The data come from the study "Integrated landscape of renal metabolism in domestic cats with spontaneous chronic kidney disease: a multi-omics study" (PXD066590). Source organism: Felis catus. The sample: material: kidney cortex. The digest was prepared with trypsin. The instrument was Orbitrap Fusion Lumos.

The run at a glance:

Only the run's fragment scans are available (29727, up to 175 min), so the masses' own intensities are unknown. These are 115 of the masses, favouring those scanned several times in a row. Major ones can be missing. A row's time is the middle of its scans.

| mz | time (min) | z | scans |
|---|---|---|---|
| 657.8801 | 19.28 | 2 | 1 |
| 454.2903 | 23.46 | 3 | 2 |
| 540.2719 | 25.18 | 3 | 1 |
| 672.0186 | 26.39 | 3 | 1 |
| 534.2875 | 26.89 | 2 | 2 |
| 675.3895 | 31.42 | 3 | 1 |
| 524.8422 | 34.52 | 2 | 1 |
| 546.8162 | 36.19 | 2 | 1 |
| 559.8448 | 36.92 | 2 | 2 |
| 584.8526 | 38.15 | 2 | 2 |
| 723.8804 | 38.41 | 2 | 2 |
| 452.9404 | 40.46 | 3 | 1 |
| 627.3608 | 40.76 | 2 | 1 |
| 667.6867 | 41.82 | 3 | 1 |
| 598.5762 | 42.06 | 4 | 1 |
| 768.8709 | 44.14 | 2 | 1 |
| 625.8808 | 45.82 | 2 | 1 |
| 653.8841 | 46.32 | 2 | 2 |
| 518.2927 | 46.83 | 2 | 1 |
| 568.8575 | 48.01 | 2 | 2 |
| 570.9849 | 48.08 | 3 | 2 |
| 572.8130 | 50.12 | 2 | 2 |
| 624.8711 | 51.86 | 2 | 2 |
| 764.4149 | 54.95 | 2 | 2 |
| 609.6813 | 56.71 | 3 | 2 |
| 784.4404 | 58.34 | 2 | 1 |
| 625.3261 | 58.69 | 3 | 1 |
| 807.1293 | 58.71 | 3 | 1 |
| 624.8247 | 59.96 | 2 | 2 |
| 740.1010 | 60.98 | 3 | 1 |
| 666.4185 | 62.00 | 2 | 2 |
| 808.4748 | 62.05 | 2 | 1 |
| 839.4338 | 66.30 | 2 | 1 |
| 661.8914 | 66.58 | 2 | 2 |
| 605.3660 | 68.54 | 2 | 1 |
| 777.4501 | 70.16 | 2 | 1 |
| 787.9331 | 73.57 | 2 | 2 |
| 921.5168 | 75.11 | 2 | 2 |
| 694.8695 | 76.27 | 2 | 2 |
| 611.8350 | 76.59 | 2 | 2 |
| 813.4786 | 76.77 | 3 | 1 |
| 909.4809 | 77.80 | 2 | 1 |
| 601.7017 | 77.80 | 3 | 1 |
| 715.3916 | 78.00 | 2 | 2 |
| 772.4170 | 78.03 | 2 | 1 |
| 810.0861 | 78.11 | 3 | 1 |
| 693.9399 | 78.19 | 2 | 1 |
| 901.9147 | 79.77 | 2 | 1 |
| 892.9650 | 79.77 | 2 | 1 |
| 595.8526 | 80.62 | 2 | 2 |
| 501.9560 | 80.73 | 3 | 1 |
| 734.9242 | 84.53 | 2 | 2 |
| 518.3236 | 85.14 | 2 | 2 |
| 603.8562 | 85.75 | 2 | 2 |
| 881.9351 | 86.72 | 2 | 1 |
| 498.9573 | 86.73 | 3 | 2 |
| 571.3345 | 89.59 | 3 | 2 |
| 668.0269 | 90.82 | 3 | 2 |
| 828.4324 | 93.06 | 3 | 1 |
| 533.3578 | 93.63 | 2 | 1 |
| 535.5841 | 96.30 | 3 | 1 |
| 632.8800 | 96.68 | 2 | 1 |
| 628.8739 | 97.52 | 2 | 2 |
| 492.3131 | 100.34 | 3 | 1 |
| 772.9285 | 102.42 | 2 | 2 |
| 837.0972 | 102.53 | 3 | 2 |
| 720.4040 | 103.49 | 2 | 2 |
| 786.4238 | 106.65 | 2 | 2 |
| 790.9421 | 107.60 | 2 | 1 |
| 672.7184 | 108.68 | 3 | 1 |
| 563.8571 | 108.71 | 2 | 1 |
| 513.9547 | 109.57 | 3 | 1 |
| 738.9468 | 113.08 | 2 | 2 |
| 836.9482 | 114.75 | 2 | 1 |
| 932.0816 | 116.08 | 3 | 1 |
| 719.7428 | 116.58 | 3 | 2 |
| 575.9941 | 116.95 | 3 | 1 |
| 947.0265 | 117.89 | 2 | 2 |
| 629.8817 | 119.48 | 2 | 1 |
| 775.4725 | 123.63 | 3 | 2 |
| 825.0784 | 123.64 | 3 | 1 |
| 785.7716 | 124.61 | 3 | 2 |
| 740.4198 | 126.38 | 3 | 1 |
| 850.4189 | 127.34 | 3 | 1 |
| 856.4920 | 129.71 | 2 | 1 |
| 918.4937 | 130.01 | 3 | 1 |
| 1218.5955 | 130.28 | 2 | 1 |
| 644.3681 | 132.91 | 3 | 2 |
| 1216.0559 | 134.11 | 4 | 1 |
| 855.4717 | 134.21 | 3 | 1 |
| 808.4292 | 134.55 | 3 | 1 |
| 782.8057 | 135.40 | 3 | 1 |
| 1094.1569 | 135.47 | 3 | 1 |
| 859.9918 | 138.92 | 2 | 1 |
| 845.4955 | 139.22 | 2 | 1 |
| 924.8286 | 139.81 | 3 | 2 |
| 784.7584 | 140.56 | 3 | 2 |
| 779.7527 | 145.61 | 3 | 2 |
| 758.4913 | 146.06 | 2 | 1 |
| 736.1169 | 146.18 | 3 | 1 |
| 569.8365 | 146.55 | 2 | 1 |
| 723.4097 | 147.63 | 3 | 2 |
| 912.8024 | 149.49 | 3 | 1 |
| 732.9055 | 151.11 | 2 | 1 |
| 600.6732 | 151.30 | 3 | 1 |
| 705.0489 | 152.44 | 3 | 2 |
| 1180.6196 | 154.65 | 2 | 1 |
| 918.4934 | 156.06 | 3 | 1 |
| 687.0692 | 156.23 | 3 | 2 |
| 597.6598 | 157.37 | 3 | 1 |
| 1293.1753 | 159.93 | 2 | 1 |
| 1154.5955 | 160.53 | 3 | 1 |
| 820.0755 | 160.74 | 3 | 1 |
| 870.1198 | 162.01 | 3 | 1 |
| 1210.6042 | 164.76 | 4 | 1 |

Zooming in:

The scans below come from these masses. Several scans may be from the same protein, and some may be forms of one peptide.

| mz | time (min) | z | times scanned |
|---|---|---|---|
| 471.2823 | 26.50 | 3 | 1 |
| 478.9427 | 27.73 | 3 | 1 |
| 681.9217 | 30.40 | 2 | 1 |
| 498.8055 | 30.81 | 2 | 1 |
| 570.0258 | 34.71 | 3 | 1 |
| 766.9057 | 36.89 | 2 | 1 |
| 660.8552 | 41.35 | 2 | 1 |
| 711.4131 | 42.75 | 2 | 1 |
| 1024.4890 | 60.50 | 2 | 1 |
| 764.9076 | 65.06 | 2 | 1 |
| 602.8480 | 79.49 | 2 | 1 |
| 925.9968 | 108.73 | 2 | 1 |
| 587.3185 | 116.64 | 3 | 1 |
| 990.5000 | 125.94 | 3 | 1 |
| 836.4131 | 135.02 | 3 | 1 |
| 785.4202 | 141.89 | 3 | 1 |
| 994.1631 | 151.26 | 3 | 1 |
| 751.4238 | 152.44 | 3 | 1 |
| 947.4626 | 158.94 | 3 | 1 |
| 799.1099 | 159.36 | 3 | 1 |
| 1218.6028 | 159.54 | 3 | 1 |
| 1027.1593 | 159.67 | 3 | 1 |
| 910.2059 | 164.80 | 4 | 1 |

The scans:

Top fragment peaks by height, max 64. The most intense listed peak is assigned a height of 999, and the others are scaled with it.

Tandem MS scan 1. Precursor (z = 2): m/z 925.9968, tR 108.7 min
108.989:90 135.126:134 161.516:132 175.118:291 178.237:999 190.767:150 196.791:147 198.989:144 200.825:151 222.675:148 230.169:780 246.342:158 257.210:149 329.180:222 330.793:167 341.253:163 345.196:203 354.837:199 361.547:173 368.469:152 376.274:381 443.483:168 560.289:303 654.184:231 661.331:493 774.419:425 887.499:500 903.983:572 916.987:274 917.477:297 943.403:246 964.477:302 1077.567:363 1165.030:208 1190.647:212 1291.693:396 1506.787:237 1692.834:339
Suggested sequence: [+229.1629]-DNTTLLTQVQTTMR
How sure: 90%
Matched peaks: 175.118 -> y1; 230.169 -> intact tag; 329.180 -> int TQV; 345.196 -> b1; 560.289 -> b3; 661.331 -> b4; 774.419 -> b5; 887.499 -> b6; 916.987 -> precursor-H2O(2+); 917.477 -> precursor-NH3(2+); 964.477 -> y8; 1077.567 -> y9; 1190.647 -> y10; 1291.693 -> y11; 1506.787 -> y13

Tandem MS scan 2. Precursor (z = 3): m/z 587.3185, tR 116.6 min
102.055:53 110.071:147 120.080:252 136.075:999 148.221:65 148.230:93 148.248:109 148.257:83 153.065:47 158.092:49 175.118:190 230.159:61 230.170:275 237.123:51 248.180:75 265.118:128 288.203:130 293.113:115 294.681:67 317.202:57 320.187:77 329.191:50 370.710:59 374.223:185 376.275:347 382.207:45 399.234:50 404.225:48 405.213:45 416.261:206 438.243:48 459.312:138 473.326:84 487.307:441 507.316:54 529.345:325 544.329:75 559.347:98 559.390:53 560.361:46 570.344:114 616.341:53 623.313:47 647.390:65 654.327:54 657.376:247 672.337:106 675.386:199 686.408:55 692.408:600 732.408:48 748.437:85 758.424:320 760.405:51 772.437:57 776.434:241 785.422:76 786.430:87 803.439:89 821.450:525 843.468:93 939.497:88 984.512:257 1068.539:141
Suggested sequence: [+229.1629]-SGITSTYEYLQLR
How sure: 99%
Matched peaks: 102.055 -> E immonium; 136.075 -> Y immonium; 158.092 -> y1-NH3; 175.118 -> y1; 230.170 -> intact tag; 237.123 -> int TY-CO; 265.118 -> int TY; 288.203 -> y2; 293.113 -> int YE; 317.202 -> b1; 374.223 -> b2; 399.234 -> y3-NH3; 405.213 -> int YLQ; 416.261 -> y3; 459.312 -> a3; 487.307 -> b3; 529.345 -> y4; 570.344 -> b4-H2O; 647.390 -> a5; 657.376 -> b5-H2O; 675.386 -> b5; 692.408 -> y5; 748.437 -> a6; 758.424 -> b6-H2O; 776.434 -> b6; 803.439 -> y6-H2O; 821.450 -> y6; 939.497 -> b7; 984.512 -> y7; 1068.539 -> b8

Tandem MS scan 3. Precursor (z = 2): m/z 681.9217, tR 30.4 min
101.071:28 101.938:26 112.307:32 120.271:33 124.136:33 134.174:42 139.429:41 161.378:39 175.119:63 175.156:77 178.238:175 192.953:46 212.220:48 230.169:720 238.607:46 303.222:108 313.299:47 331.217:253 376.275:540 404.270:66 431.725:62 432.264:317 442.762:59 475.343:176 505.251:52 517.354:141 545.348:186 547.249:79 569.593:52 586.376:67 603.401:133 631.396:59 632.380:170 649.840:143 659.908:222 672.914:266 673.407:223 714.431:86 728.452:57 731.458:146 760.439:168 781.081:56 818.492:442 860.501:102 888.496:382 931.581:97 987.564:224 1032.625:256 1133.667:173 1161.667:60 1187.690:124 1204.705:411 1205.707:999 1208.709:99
Suggested sequence: [+229.1629]-TTISQQVK[+229.1629]
How sure: 99%
Matched peaks: 101.071 -> Q immonium; 230.169 -> intact tag; 303.222 -> a1; 331.217 -> b1; 376.275 -> y1; 404.270 -> a2; 432.264 -> b2; 475.343 -> y2; 517.354 -> a3; 545.348 -> b3; 586.376 -> y3-NH3; 603.401 -> y3; 632.380 -> b4; 672.914 -> precursor-H2O(2+); 673.407 -> precursor-NH3(2+); 714.431 -> y4-NH3; 731.458 -> y4; 760.439 -> b5; 818.492 -> y5; 860.501 -> a6; 888.496 -> b6; 931.581 -> y6; 987.564 -> b7; 1032.625 -> y7

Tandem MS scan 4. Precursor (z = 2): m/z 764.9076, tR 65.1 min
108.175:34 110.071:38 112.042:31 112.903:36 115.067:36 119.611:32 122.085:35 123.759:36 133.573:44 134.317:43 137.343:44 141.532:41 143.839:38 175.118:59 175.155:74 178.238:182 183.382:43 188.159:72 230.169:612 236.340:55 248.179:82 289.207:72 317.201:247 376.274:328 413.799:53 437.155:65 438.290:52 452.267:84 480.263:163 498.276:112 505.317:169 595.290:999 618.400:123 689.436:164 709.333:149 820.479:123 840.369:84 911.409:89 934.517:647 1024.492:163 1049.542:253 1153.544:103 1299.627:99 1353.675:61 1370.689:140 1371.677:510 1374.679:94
Suggested sequence: [+229.1629]-SYN[+0.9840]NMALEK[+229.1629]
How sure: 99%
Matched peaks: 230.169 -> intact tag; 289.207 -> a1; 317.201 -> b1; 376.274 -> y1; 452.267 -> a2; 480.263 -> b2; 505.317 -> y2; 595.290 -> b3; 618.400 -> y3; 689.436 -> y4; 709.333 -> b4; 820.479 -> y5; 840.369 -> b5; 911.409 -> b6; 934.517 -> y6; 1024.492 -> b7; 1049.542 -> y7; 1153.544 -> b8

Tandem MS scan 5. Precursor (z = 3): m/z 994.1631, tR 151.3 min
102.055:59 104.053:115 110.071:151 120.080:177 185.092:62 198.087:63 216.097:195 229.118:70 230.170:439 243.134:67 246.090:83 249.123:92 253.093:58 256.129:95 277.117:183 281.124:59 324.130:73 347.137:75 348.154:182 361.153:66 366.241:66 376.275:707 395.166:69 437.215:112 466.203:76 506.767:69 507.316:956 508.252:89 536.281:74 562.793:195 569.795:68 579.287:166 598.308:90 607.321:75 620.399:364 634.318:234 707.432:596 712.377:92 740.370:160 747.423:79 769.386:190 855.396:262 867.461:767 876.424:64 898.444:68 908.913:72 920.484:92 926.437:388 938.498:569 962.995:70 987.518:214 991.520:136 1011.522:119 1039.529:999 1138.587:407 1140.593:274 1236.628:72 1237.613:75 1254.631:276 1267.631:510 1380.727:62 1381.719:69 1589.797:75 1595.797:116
Suggested sequence: FEALAAHDALVELSGAMNTTAC[+57.0215]SLMK[+229.1629]
How sure: 99%
Matched peaks: 102.055 -> E immonium; 104.053 -> M immonium; 110.071 -> H immonium; 120.080 -> F immonium; 198.087 -> int NT-H2O; 216.097 -> int NT; 229.118 -> int VE; 230.170 -> intact tag; 243.134 -> int EL; 246.090 -> int MN; 249.123 -> a2; 253.093 -> int HD; 277.117 -> b2; 324.130 -> int AHD; 347.137 -> int MNT; 348.154 -> b3; 361.153 -> int C[+57.0215]SL; 376.275 -> y1; 395.166 -> int AAHD; 437.215 -> int HDAL; 507.316 -> y2; 569.795 -> b11(2+); 620.399 -> y3; 634.318 -> b12(2+); 707.432 -> y4; 712.377 -> a7; 740.370 -> b7; 855.396 -> b8; 867.461 -> y5; 898.444 -> a9; 920.484 -> y6-H2O; 926.437 -> b9; 938.498 -> y6; 1138.587 -> b11; 1140.593 -> y8; 1236.628 -> y9-H2O; 1237.613 -> y9-NH3; 1254.631 -> y9; 1267.631 -> b12; 1595.797 -> b16

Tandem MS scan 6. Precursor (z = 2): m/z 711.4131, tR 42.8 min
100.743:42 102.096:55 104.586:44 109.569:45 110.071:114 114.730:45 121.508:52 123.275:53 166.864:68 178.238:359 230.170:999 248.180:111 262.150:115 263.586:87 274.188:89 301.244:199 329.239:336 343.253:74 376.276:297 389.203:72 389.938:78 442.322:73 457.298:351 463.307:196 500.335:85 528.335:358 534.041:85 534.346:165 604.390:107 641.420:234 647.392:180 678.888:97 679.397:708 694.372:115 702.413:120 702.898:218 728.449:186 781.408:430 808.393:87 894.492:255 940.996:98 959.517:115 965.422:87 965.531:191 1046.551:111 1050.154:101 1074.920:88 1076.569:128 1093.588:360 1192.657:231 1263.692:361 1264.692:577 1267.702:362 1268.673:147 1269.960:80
Suggested sequence: [+229.1629]-VQALSC[+57.0215]ASK[+229.1629]
How sure: 99%
Matched peaks: 230.170 -> intact tag; 301.244 -> a1; 329.239 -> b1; 376.276 -> y1; 457.298 -> b2; 463.307 -> y2; 500.335 -> a3; 528.335 -> b3; 534.346 -> y3; 641.420 -> b4; 694.372 -> y4; 702.413 -> precursor-H2O(2+); 702.898 -> precursor-NH3(2+); 728.449 -> b5; 781.408 -> y5; 894.492 -> y6; 959.517 -> b7; 965.531 -> y7; 1046.551 -> b8; 1076.569 -> y8-NH3; 1093.588 -> y8

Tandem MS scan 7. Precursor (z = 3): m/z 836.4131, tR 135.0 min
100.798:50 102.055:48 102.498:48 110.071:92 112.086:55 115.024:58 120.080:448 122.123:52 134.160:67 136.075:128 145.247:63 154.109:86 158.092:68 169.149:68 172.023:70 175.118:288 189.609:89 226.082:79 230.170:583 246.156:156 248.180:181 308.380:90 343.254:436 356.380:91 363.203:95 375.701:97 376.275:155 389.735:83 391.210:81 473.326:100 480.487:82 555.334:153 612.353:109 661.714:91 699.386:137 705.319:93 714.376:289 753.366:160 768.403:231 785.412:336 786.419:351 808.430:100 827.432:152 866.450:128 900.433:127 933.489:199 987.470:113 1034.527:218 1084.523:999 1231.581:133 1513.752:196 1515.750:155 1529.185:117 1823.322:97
Suggested sequence: [+229.1629]-LPDGSSFTNQFPSDAPLEEAR
How sure: 99%
Matched peaks: 102.055 -> E immonium; 112.086 -> R-NH3 immonium; 120.080 -> F immonium; 158.092 -> y1-NH3; 175.118 -> y1; 230.170 -> intact tag; 246.156 -> y2; 343.254 -> b1; 555.334 -> b3; 612.353 -> b4; 699.386 -> b5; 714.376 -> y6; 768.403 -> b6-H2O; 785.412 -> y7; 786.419 -> b6; 900.433 -> y8; 933.489 -> b7; 987.470 -> y9; 1034.527 -> b8; 1084.523 -> y10; 1231.581 -> y11

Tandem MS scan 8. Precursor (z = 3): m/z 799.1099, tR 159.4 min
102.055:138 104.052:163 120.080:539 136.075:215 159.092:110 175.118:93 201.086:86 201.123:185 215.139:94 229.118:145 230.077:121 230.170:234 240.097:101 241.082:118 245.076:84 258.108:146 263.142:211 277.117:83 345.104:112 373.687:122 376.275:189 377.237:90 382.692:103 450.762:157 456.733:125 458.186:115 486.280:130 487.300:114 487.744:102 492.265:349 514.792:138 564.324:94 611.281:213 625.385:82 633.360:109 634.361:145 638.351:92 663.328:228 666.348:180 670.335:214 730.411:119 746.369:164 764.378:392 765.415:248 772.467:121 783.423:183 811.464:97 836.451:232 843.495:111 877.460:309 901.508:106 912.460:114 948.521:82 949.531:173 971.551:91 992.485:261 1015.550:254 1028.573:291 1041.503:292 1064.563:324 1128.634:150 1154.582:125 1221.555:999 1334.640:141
Suggested sequence: [+229.1629]-NPDNLEELLLNETALGALAR
How sure: 90%
Matched peaks: 102.055 -> E immonium; 175.118 -> y1; 230.170 -> intact tag; 487.300 -> y5; 670.335 -> b4; 765.415 -> b5-H2O; 772.467 -> y8; 783.423 -> b5; 901.508 -> y9; 912.460 -> b6; 1015.550 -> y10; 1041.503 -> b7; 1128.634 -> y11; 1154.582 -> b8

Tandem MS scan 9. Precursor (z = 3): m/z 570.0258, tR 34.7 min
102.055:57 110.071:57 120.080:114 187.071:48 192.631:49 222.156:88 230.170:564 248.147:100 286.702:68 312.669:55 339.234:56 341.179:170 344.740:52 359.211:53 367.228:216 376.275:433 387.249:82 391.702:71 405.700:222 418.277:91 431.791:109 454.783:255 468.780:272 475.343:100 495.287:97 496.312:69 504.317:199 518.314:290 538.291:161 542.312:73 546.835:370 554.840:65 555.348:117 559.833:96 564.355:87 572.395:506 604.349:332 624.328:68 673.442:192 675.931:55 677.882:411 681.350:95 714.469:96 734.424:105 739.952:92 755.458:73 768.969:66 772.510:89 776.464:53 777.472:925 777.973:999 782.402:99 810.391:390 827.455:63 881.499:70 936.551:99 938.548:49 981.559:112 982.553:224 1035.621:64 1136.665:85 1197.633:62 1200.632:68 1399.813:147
Suggested sequence: [+229.1629]-EK[+229.1629]GYVTPVK[+229.1629]
How sure: 99%
Matched peaks: 102.055 -> E immonium; 230.170 -> intact tag; 286.702 -> y3(2+); 359.211 -> b1; 376.275 -> y1; 387.249 -> b3(2+); 468.780 -> b4(2+); 475.343 -> y2; 518.314 -> b5(2+); 559.833 -> b6-H2O(2+); 572.395 -> y3; 673.442 -> y4; 772.510 -> y5; 936.551 -> b4; 1035.621 -> b5; 1136.665 -> b6

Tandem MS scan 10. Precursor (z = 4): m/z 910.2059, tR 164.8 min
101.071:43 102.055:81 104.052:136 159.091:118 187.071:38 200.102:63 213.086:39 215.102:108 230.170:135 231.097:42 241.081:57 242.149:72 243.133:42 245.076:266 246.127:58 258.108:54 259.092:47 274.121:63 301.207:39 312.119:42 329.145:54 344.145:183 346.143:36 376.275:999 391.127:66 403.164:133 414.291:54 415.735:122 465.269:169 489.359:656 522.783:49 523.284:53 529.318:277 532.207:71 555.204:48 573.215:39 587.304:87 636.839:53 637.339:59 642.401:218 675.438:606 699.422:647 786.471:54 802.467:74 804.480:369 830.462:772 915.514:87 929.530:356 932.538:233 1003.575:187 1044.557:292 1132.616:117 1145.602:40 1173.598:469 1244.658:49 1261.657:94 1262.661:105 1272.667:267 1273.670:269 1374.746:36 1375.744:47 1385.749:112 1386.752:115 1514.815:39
Suggested sequence: [+229.1629]-ALDIGMVDEVLQSSGETEC[+57.0215]LEEAQEWLK[+229.1629]
How sure: 99%
Matched peaks: 101.071 -> Q immonium; 102.055 -> E immonium; 104.052 -> M immonium; 159.091 -> W immonium; 187.071 -> int GE; 200.102 -> int AQ; 213.086 -> int ET-H2O; 215.102 -> int VD; 230.170 -> intact tag; 231.097 -> int ET; 241.081 -> int EE-H2O; 242.149 -> int LQ; 243.133 -> int LE; 245.076 -> int DE; 246.127 -> int C[+57.0215]L-CO; 258.108 -> int QE; 259.092 -> int EE; 274.121 -> int C[+57.0215]L; 301.207 -> b1; 329.145 -> int EAQ; 344.145 -> int VDE; 346.143 -> int MVD; 376.275 -> y1; 391.127 -> int TEC[+57.0215]; 403.164 -> int EC[+57.0215]L; 414.291 -> b2; 489.359 -> y2; 529.318 -> b3; 532.207 -> int EC[+57.0215]LE; 642.401 -> b4; 675.438 -> y3; 699.422 -> b5; 786.471 -> y4-H2O; 802.467 -> a6; 804.480 -> y4; 830.462 -> b6; 915.514 -> y5-NH3; 929.530 -> b7; 932.538 -> y5; 1003.575 -> y6; 1044.557 -> b8; 1132.616 -> y7; 1145.602 -> a9; 1173.598 -> b9; 1261.657 -> y8; 1262.661 -> y8+i; 1272.667 -> b10; 1273.670 -> b10+i; 1374.746 -> y9; 1375.744 -> y9+i; 1385.749 -> b11; 1386.752 -> b11+i

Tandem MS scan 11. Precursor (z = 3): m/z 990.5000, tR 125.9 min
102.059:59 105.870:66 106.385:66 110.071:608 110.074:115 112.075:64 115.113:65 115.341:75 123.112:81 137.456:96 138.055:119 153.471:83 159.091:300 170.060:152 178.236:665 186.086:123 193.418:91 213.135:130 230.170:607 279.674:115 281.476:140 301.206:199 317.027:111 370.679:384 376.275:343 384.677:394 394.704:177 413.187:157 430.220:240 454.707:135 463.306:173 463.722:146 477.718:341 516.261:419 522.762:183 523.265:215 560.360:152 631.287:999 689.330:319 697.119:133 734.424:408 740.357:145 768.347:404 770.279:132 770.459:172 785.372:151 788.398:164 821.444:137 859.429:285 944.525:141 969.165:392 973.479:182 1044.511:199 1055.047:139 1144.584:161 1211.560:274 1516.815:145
Suggested sequence: unidentified

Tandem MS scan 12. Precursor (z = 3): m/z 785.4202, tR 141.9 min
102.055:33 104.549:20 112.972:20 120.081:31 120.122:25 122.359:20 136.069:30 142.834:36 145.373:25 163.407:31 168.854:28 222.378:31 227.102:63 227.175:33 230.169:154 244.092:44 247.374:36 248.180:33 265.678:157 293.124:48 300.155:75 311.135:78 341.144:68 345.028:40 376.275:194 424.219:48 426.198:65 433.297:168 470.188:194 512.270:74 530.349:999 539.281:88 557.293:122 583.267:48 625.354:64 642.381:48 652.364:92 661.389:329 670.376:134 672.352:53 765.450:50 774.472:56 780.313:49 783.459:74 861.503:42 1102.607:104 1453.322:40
Suggested sequence: SGLGELILPENEPGSSIMPGK[+229.1629]
How sure: 99%
Matched peaks: 102.055 -> E immonium; 227.102 -> int PE; 227.175 -> int LI; 230.169 -> intact tag; 244.092 -> int EN; 265.678 -> y3(2+); 300.155 -> int LGE; 341.144 -> int PEN; 376.275 -> y1; 426.198 -> b5-H2O; 433.297 -> y2; 470.188 -> int PENE; 530.349 -> y3; 539.281 -> b6-H2O; 557.293 -> b6; 642.381 -> a7; 652.364 -> b7-H2O; 661.389 -> y4; 670.376 -> b7; 765.450 -> b8-H2O; 774.472 -> y5; 783.459 -> b8; 861.503 -> y6; 1102.607 -> y9

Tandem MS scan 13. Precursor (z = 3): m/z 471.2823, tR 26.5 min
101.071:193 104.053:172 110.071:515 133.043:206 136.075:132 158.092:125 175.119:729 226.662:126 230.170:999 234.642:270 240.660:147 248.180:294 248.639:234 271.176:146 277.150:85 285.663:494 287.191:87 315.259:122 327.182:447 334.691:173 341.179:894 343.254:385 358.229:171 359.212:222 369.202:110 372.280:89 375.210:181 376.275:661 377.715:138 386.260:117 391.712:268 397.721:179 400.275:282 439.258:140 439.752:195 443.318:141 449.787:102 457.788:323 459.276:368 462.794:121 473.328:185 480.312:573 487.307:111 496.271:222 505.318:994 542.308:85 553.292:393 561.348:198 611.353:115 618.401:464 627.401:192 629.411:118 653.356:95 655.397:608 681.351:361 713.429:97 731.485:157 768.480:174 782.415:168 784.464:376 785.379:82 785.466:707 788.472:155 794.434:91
Suggested sequence: [+229.1629]-EHGQLIEK[+229.1629]
How sure: 99%
Matched peaks: 101.071 -> Q immonium; 110.071 -> H immonium; 230.170 -> intact tag; 248.639 -> b2(2+); 277.150 -> b3(2+); 341.179 -> b4(2+); 359.212 -> b1; 376.275 -> y1; 397.721 -> b5(2+); 487.307 -> y2-H2O; 496.271 -> b2; 505.318 -> y2; 553.292 -> b3; 618.401 -> y3; 653.356 -> a4; 681.351 -> b4; 731.485 -> y4; 794.434 -> b5

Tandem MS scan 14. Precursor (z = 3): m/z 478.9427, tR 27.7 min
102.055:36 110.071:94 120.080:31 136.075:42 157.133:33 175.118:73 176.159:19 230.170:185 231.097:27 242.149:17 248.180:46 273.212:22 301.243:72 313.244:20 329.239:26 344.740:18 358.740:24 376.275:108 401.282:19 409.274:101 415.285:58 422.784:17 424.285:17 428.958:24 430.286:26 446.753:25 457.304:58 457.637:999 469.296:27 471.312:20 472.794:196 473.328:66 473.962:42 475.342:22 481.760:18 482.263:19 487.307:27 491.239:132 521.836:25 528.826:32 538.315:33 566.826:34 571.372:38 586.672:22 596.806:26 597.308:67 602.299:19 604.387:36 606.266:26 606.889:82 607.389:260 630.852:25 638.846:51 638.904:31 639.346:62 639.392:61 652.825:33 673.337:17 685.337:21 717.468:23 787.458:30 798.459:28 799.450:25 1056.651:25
Suggested sequence: not identified

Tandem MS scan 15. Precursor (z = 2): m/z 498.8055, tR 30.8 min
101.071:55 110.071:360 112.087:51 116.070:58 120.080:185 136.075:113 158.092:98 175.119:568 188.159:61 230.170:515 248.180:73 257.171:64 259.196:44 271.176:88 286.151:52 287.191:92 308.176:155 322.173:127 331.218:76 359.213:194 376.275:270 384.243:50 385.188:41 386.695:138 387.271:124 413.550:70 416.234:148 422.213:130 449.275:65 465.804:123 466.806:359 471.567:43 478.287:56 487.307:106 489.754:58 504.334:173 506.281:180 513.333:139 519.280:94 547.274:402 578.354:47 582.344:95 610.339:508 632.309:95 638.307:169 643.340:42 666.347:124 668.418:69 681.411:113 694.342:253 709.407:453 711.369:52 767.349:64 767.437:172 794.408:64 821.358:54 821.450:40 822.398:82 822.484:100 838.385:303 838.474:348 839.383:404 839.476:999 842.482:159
Suggested sequence: [+229.1629]-GPPEVIR
How sure: 90%
Matched peaks: 112.087 -> R-NH3 immonium; 158.092 -> y1-NH3; 175.119 -> y1; 230.170 -> intact tag; 259.196 -> a1; 271.176 -> y2-NH3; 287.191 -> b1; 384.243 -> b2; 387.271 -> y3; 582.344 -> a4; 610.339 -> b4; 681.411 -> a5; 709.407 -> b5; 822.484 -> b6

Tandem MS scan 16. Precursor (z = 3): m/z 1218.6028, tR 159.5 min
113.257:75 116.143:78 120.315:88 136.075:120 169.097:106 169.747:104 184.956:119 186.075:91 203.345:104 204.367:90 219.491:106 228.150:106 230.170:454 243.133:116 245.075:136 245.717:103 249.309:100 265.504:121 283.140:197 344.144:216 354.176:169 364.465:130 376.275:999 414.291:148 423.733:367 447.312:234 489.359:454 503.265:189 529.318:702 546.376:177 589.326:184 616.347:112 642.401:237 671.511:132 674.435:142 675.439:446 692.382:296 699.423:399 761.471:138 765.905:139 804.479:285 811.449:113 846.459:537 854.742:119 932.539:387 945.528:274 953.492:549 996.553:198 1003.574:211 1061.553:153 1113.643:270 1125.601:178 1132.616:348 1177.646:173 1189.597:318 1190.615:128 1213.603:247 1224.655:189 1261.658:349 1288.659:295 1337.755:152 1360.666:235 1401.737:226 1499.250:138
Against scan 10, this peptide measures about 15.99 Da heavier. Recurring here: scan 10's y1, y2, y3, y4, y5, y6, y7 and y8. Shifted by that mass: scan 10's b6 to 846.459, b7 to 945.528, b9 to 1189.597, b10 to 1288.659, b11 to 1401.737.
Suggested sequence: [+229.1629]-ALDIGM[+15.9949]VDEVLQSSGETEC[+57.0215]LEEAQEWLK[+229.1629]
How sure: 99%
Matched peaks: 230.170 -> intact tag; 243.133 -> int LE; 245.075 -> int DE; 344.144 -> int VDE; 376.275 -> y1; 414.291 -> b2; 489.359 -> y2; 529.318 -> b3; 642.401 -> b4; 675.439 -> y3; 699.423 -> b5; 804.479 -> y4; 846.459 -> b6; 932.539 -> y5; 945.528 -> b7; 996.553 -> b8-CH4SO; 1003.574 -> y6; 1125.601 -> b9-CH4SO; 1132.616 -> y7; 1189.597 -> b9; 1261.658 -> y8; 1288.659 -> b10; 1337.755 -> b11-CH4SO; 1401.737 -> b11

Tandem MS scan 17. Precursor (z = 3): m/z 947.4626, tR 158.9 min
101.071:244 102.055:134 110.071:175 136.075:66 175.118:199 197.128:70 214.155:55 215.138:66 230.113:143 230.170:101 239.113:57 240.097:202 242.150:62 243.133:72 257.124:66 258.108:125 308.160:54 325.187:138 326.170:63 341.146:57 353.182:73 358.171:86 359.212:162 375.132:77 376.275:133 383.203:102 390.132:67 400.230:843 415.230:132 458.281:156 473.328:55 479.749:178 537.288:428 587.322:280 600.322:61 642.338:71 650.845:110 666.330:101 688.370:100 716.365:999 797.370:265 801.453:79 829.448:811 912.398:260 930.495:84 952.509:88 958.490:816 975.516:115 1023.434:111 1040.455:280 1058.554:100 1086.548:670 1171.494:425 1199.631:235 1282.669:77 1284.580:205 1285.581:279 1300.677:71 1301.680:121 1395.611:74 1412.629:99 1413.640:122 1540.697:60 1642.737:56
Suggested sequence: [+229.1629]-EVEELEQLTQQLMQDMEHPQR
How sure: 99%
Matched peaks: 101.071 -> Q immonium; 102.055 -> E immonium; 110.071 -> H immonium; 175.118 -> y1; 197.128 -> int LT-H2O; 214.155 -> int QL-CO; 215.138 -> int LT; 230.113 -> int TQ; 230.170 -> intact tag; 240.097 -> int EQ-H2O; 242.150 -> int QL; 243.133 -> int EL; 257.124 -> int QQ; 258.108 -> int EQ; 358.171 -> int TQQ; 359.212 -> b1; 375.132 -> int MQD; 383.203 -> y3-NH3; 400.230 -> y3; 458.281 -> b2; 537.288 -> y4; 587.322 -> b3; 666.330 -> y5; 688.370 -> a4; 716.365 -> b4; 797.370 -> y6; 801.453 -> a5; 829.448 -> b5; 912.398 -> y7; 930.495 -> a6; 958.490 -> b6; 1023.434 -> y8-NH3; 1040.455 -> y8; 1058.554 -> a7; 1086.548 -> b7; 1171.494 -> y9; 1199.631 -> b8; 1282.669 -> b9-H2O; 1284.580 -> y10; 1285.581 -> y10+i; 1300.677 -> b9; 1395.611 -> y11-NH3; 1412.629 -> y11; 1413.640 -> y11+i; 1540.697 -> y12

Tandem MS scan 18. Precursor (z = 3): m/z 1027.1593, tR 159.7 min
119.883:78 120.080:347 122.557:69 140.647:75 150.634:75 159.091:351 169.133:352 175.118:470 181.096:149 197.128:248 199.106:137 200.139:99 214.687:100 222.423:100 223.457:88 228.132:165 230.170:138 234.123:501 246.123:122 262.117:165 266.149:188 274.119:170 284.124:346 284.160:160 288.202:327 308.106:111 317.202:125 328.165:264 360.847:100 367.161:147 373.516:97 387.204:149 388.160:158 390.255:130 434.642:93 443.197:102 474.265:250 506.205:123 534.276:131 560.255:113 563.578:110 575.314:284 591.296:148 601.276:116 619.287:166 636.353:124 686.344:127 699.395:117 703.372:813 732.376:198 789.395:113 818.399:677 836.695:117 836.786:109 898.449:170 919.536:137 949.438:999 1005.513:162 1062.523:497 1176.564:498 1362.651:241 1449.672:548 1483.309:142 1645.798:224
Suggested sequence: unassigned

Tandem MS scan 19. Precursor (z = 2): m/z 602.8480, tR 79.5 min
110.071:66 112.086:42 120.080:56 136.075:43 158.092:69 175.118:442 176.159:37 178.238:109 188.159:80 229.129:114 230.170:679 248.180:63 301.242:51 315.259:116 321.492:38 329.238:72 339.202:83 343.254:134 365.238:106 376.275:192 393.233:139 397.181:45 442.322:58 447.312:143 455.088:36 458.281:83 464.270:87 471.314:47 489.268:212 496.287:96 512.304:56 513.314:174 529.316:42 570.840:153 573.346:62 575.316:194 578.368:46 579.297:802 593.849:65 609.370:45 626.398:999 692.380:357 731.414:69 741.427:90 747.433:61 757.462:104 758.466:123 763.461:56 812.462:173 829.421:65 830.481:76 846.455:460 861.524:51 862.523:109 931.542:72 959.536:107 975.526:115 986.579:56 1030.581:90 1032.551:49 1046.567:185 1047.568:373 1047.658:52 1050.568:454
Suggested sequence: [+229.1629]-YADLPGIAR
How sure: 99%
Matched peaks: 112.086 -> R-NH3 immonium; 136.075 -> Y immonium; 158.092 -> y1-NH3; 175.118 -> y1; 229.129 -> y2-NH3; 230.170 -> intact tag; 339.202 -> int PGIA; 365.238 -> a1; 393.233 -> b1; 464.270 -> b2; 496.287 -> y5-NH3; 513.314 -> y5; 579.297 -> b3; 609.370 -> y6-NH3; 626.398 -> y6; 692.380 -> b4; 741.427 -> y7; 812.462 -> y8; 846.455 -> b6; 931.542 -> a7; 959.536 -> b7; 1030.581 -> b8

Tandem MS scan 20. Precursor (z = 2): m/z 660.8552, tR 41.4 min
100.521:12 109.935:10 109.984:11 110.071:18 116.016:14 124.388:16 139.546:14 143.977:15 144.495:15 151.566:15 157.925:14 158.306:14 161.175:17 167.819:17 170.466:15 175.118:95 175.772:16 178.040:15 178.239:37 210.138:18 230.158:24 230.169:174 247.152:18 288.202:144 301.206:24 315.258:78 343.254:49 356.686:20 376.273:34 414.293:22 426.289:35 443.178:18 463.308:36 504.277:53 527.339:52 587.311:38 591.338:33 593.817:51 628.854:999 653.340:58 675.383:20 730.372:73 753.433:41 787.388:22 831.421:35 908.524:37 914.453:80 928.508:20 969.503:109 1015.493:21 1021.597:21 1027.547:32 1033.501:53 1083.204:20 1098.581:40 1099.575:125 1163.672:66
Suggested sequence: [+229.1629]-LM[+15.9949]TPESEIR
How sure: 99%
Matched peaks: 175.118 -> y1; 230.169 -> intact tag; 288.202 -> y2; 315.258 -> a1; 343.254 -> b1; 356.686 -> y6-H2O(2+); 426.289 -> b2-CH4SO; 443.178 -> int PESE; 504.277 -> y4; 527.339 -> b3-CH4SO; 591.338 -> b3; 628.854 -> precursor-CH4SO(2+); 730.372 -> y6; 753.433 -> b5-CH4SO; 831.421 -> y7; 914.453 -> y8-CH4SO; 969.503 -> b7-CH4SO; 1015.493 -> b7-H2O; 1033.501 -> b7

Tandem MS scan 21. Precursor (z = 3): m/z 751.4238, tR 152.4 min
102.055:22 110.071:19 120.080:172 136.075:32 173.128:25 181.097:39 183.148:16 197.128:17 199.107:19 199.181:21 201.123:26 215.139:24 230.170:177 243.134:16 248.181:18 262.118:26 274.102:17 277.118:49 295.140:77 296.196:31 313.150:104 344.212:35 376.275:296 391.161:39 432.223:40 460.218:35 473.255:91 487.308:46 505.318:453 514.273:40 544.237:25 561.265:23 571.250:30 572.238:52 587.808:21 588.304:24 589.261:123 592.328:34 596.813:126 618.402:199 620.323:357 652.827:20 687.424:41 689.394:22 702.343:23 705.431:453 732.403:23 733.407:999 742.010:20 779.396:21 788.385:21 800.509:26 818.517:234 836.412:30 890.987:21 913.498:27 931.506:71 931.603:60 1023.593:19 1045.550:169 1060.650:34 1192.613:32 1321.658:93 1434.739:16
Suggested sequence: [+229.1629]-NEFIPTNFEILSLEK[+229.1629]
How sure: 99%
Matched peaks: 102.055 -> E immonium; 120.080 -> F immonium; 173.128 -> int LS-CO; 181.097 -> int PT-H2O; 199.107 -> int PT; 201.123 -> int LS; 215.139 -> int EI-CO; 230.170 -> intact tag; 243.134 -> int EI; 262.118 -> int NF; 277.118 -> int EF; 295.140 -> int PTN-H2O; 313.150 -> int PTN; 344.212 -> b1; 376.275 -> y1; 391.161 -> int NFE; 460.218 -> int PTNF; 473.255 -> b2; 487.308 -> y2-H2O; 505.318 -> y2; 589.261 -> int PTNFE; 592.328 -> a3; 618.402 -> y3; 620.323 -> b3; 687.424 -> y4-H2O; 702.343 -> int PTNFEI; 705.431 -> y4; 733.407 -> b4; 800.509 -> y5-H2O; 818.517 -> y5; 913.498 -> b6-H2O; 931.506 -> b6; 931.603 -> y6; 1045.550 -> b7; 1060.650 -> y7; 1192.613 -> b8; 1321.658 -> b9; 1434.739 -> b10

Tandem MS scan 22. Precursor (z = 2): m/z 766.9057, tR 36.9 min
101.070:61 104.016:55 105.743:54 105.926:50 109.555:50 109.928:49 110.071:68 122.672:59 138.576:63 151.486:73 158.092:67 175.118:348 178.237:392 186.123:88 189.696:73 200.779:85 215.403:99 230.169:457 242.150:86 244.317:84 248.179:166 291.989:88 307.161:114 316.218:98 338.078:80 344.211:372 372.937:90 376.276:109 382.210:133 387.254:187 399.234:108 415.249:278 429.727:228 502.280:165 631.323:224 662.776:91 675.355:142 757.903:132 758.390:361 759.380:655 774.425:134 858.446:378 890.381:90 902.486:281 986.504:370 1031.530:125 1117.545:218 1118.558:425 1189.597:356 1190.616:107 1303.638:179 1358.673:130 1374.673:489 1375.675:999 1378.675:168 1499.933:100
Suggested sequence: [+229.1629]-NASEQVQMLQR
How sure: 99%
Matched peaks: 101.070 -> Q immonium; 158.092 -> y1-NH3; 175.118 -> y1; 230.169 -> intact tag; 242.150 -> int LQ; 316.218 -> a1; 344.211 -> b1; 387.254 -> a2; 399.234 -> y3-NH3; 415.249 -> b2; 502.280 -> b3; 631.323 -> b4; 675.355 -> y5; 757.903 -> precursor-H2O(2+); 758.390 -> precursor-NH3(2+); 759.380 -> b5; 774.425 -> y6; 858.446 -> b6; 902.486 -> y7; 986.504 -> b7; 1031.530 -> y8; 1117.545 -> b8; 1118.558 -> y9; 1189.597 -> y10

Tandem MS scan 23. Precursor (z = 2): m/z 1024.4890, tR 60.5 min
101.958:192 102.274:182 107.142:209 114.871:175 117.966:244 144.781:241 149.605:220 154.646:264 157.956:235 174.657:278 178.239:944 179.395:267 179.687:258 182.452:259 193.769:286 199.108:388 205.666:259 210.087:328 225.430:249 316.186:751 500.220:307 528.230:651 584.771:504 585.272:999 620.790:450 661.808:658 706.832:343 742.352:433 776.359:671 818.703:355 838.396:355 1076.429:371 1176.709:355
Suggested sequence: [+229.1629]-DQNNHC[+57.0215]GIATAASYPTV
How sure: 60%
Matched peaks: 316.186 -> y3; 584.771 -> b8(2+); 661.808 -> b10-H2O(2+); 776.359 -> b13-H2O(2+); 838.396 -> b5

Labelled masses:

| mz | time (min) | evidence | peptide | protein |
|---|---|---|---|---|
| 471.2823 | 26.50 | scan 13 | [+229.1629]-EHGQLIEK[+229.1629] | XPO1 |
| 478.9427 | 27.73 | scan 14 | no label | - |
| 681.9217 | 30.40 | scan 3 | [+229.1629]-TTISQQVK[+229.1629] | NSF |
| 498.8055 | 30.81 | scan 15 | [+229.1629]-GPPEVIR | ECHDC1 |
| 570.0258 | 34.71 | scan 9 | [+229.1629]-EK[+229.1629]GYVTPVK[+229.1629] | Cathepsin L1 (A0ABI7WP54) |
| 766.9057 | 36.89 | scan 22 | [+229.1629]-NASEQVQMLQR | KHK |
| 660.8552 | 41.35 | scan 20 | [+229.1629]-LM[+15.9949]TPESEIR | ECHDC1 |
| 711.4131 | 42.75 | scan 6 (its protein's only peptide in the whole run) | [+229.1629]-VQALSC[+57.0215]ASK[+229.1629] | EF-hand domain family member D1 (A0ABI7YDQ4) (rests on one peptide) |
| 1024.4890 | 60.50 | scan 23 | [+229.1629]-DQNNHC[+57.0215]GIATAASYPTV (uncertain) | Cathepsin L1 (A0ABI7WP54), if the peptide is right |
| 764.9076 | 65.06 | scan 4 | [+229.1629]-SYN[+0.9840]NMALEK[+229.1629] | SLC5A12 |
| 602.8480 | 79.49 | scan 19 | [+229.1629]-YADLPGIAR | DCTN2 |
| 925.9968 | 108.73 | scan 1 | [+229.1629]-DNTTLLTQVQTTMR | DCTN2 |
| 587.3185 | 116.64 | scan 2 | [+229.1629]-SGITSTYEYLQLR | SLC5A12 |
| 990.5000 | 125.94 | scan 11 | no label | - |
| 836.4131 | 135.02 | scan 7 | [+229.1629]-LPDGSSFTNQFPSDAPLEEAR | UBXN4 |
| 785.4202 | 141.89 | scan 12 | SGLGELILPENEPGSSIMPGK[+229.1629] | Fumarate hydratase, mitochondrial (A0ABI7WHS5) |
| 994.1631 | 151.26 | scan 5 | FEALAAHDALVELSGAMNTTAC[+57.0215]SLMK[+229.1629] | Fumarate hydratase, mitochondrial (A0ABI7WHS5) |
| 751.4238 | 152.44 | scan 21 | [+229.1629]-NEFIPTNFEILSLEK[+229.1629] | IDE |
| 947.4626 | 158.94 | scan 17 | [+229.1629]-EVEELEQLTQQLMQDMEHPQR | ZYX |
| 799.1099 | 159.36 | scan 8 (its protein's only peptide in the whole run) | [+229.1629]-NPDNLEELLLNETALGALAR | KIFAP3 (rests on one peptide) |
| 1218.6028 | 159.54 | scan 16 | [+229.1629]-ALDIGM[+15.9949]VDEVLQSSGETEC[+57.0215]LEEAQEWLK[+229.1629] | ECHDC1 |
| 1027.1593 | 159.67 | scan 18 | no label | - |
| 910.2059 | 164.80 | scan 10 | [+229.1629]-ALDIGMVDEVLQSSGETEC[+57.0215]LEEAQEWLK[+229.1629] | ECHDC1 |

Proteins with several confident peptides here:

- Scans 1 and 19: 2 peptides of Dynactin subunit 2 (DCTN2, A0ABI7YXV2). These scans cover residues 6-14 and 370-383 of its 441 residues.
- Scans 2 and 4: 2 peptides of Solute carrier family 5 member 12 (SLC5A12, A0ABI7XJU8). These scans cover residues 106-118 and 607-615 of its 619 residues.
- Scans 5 and 12: 2 peptides of Fumarate hydratase, mitochondrial (FH, A0ABI7WHS5). These scans cover residues 334-359 and 373-393 of its 532 residues.
- Scans 10, 15, 16 and 20: 3 peptides of Ethylmalonyl-CoA decarboxylase (ECHDC1, A0ABI7XGP5). These scans cover residues 173-181, 223-250 and 255-261 of its 307 residues.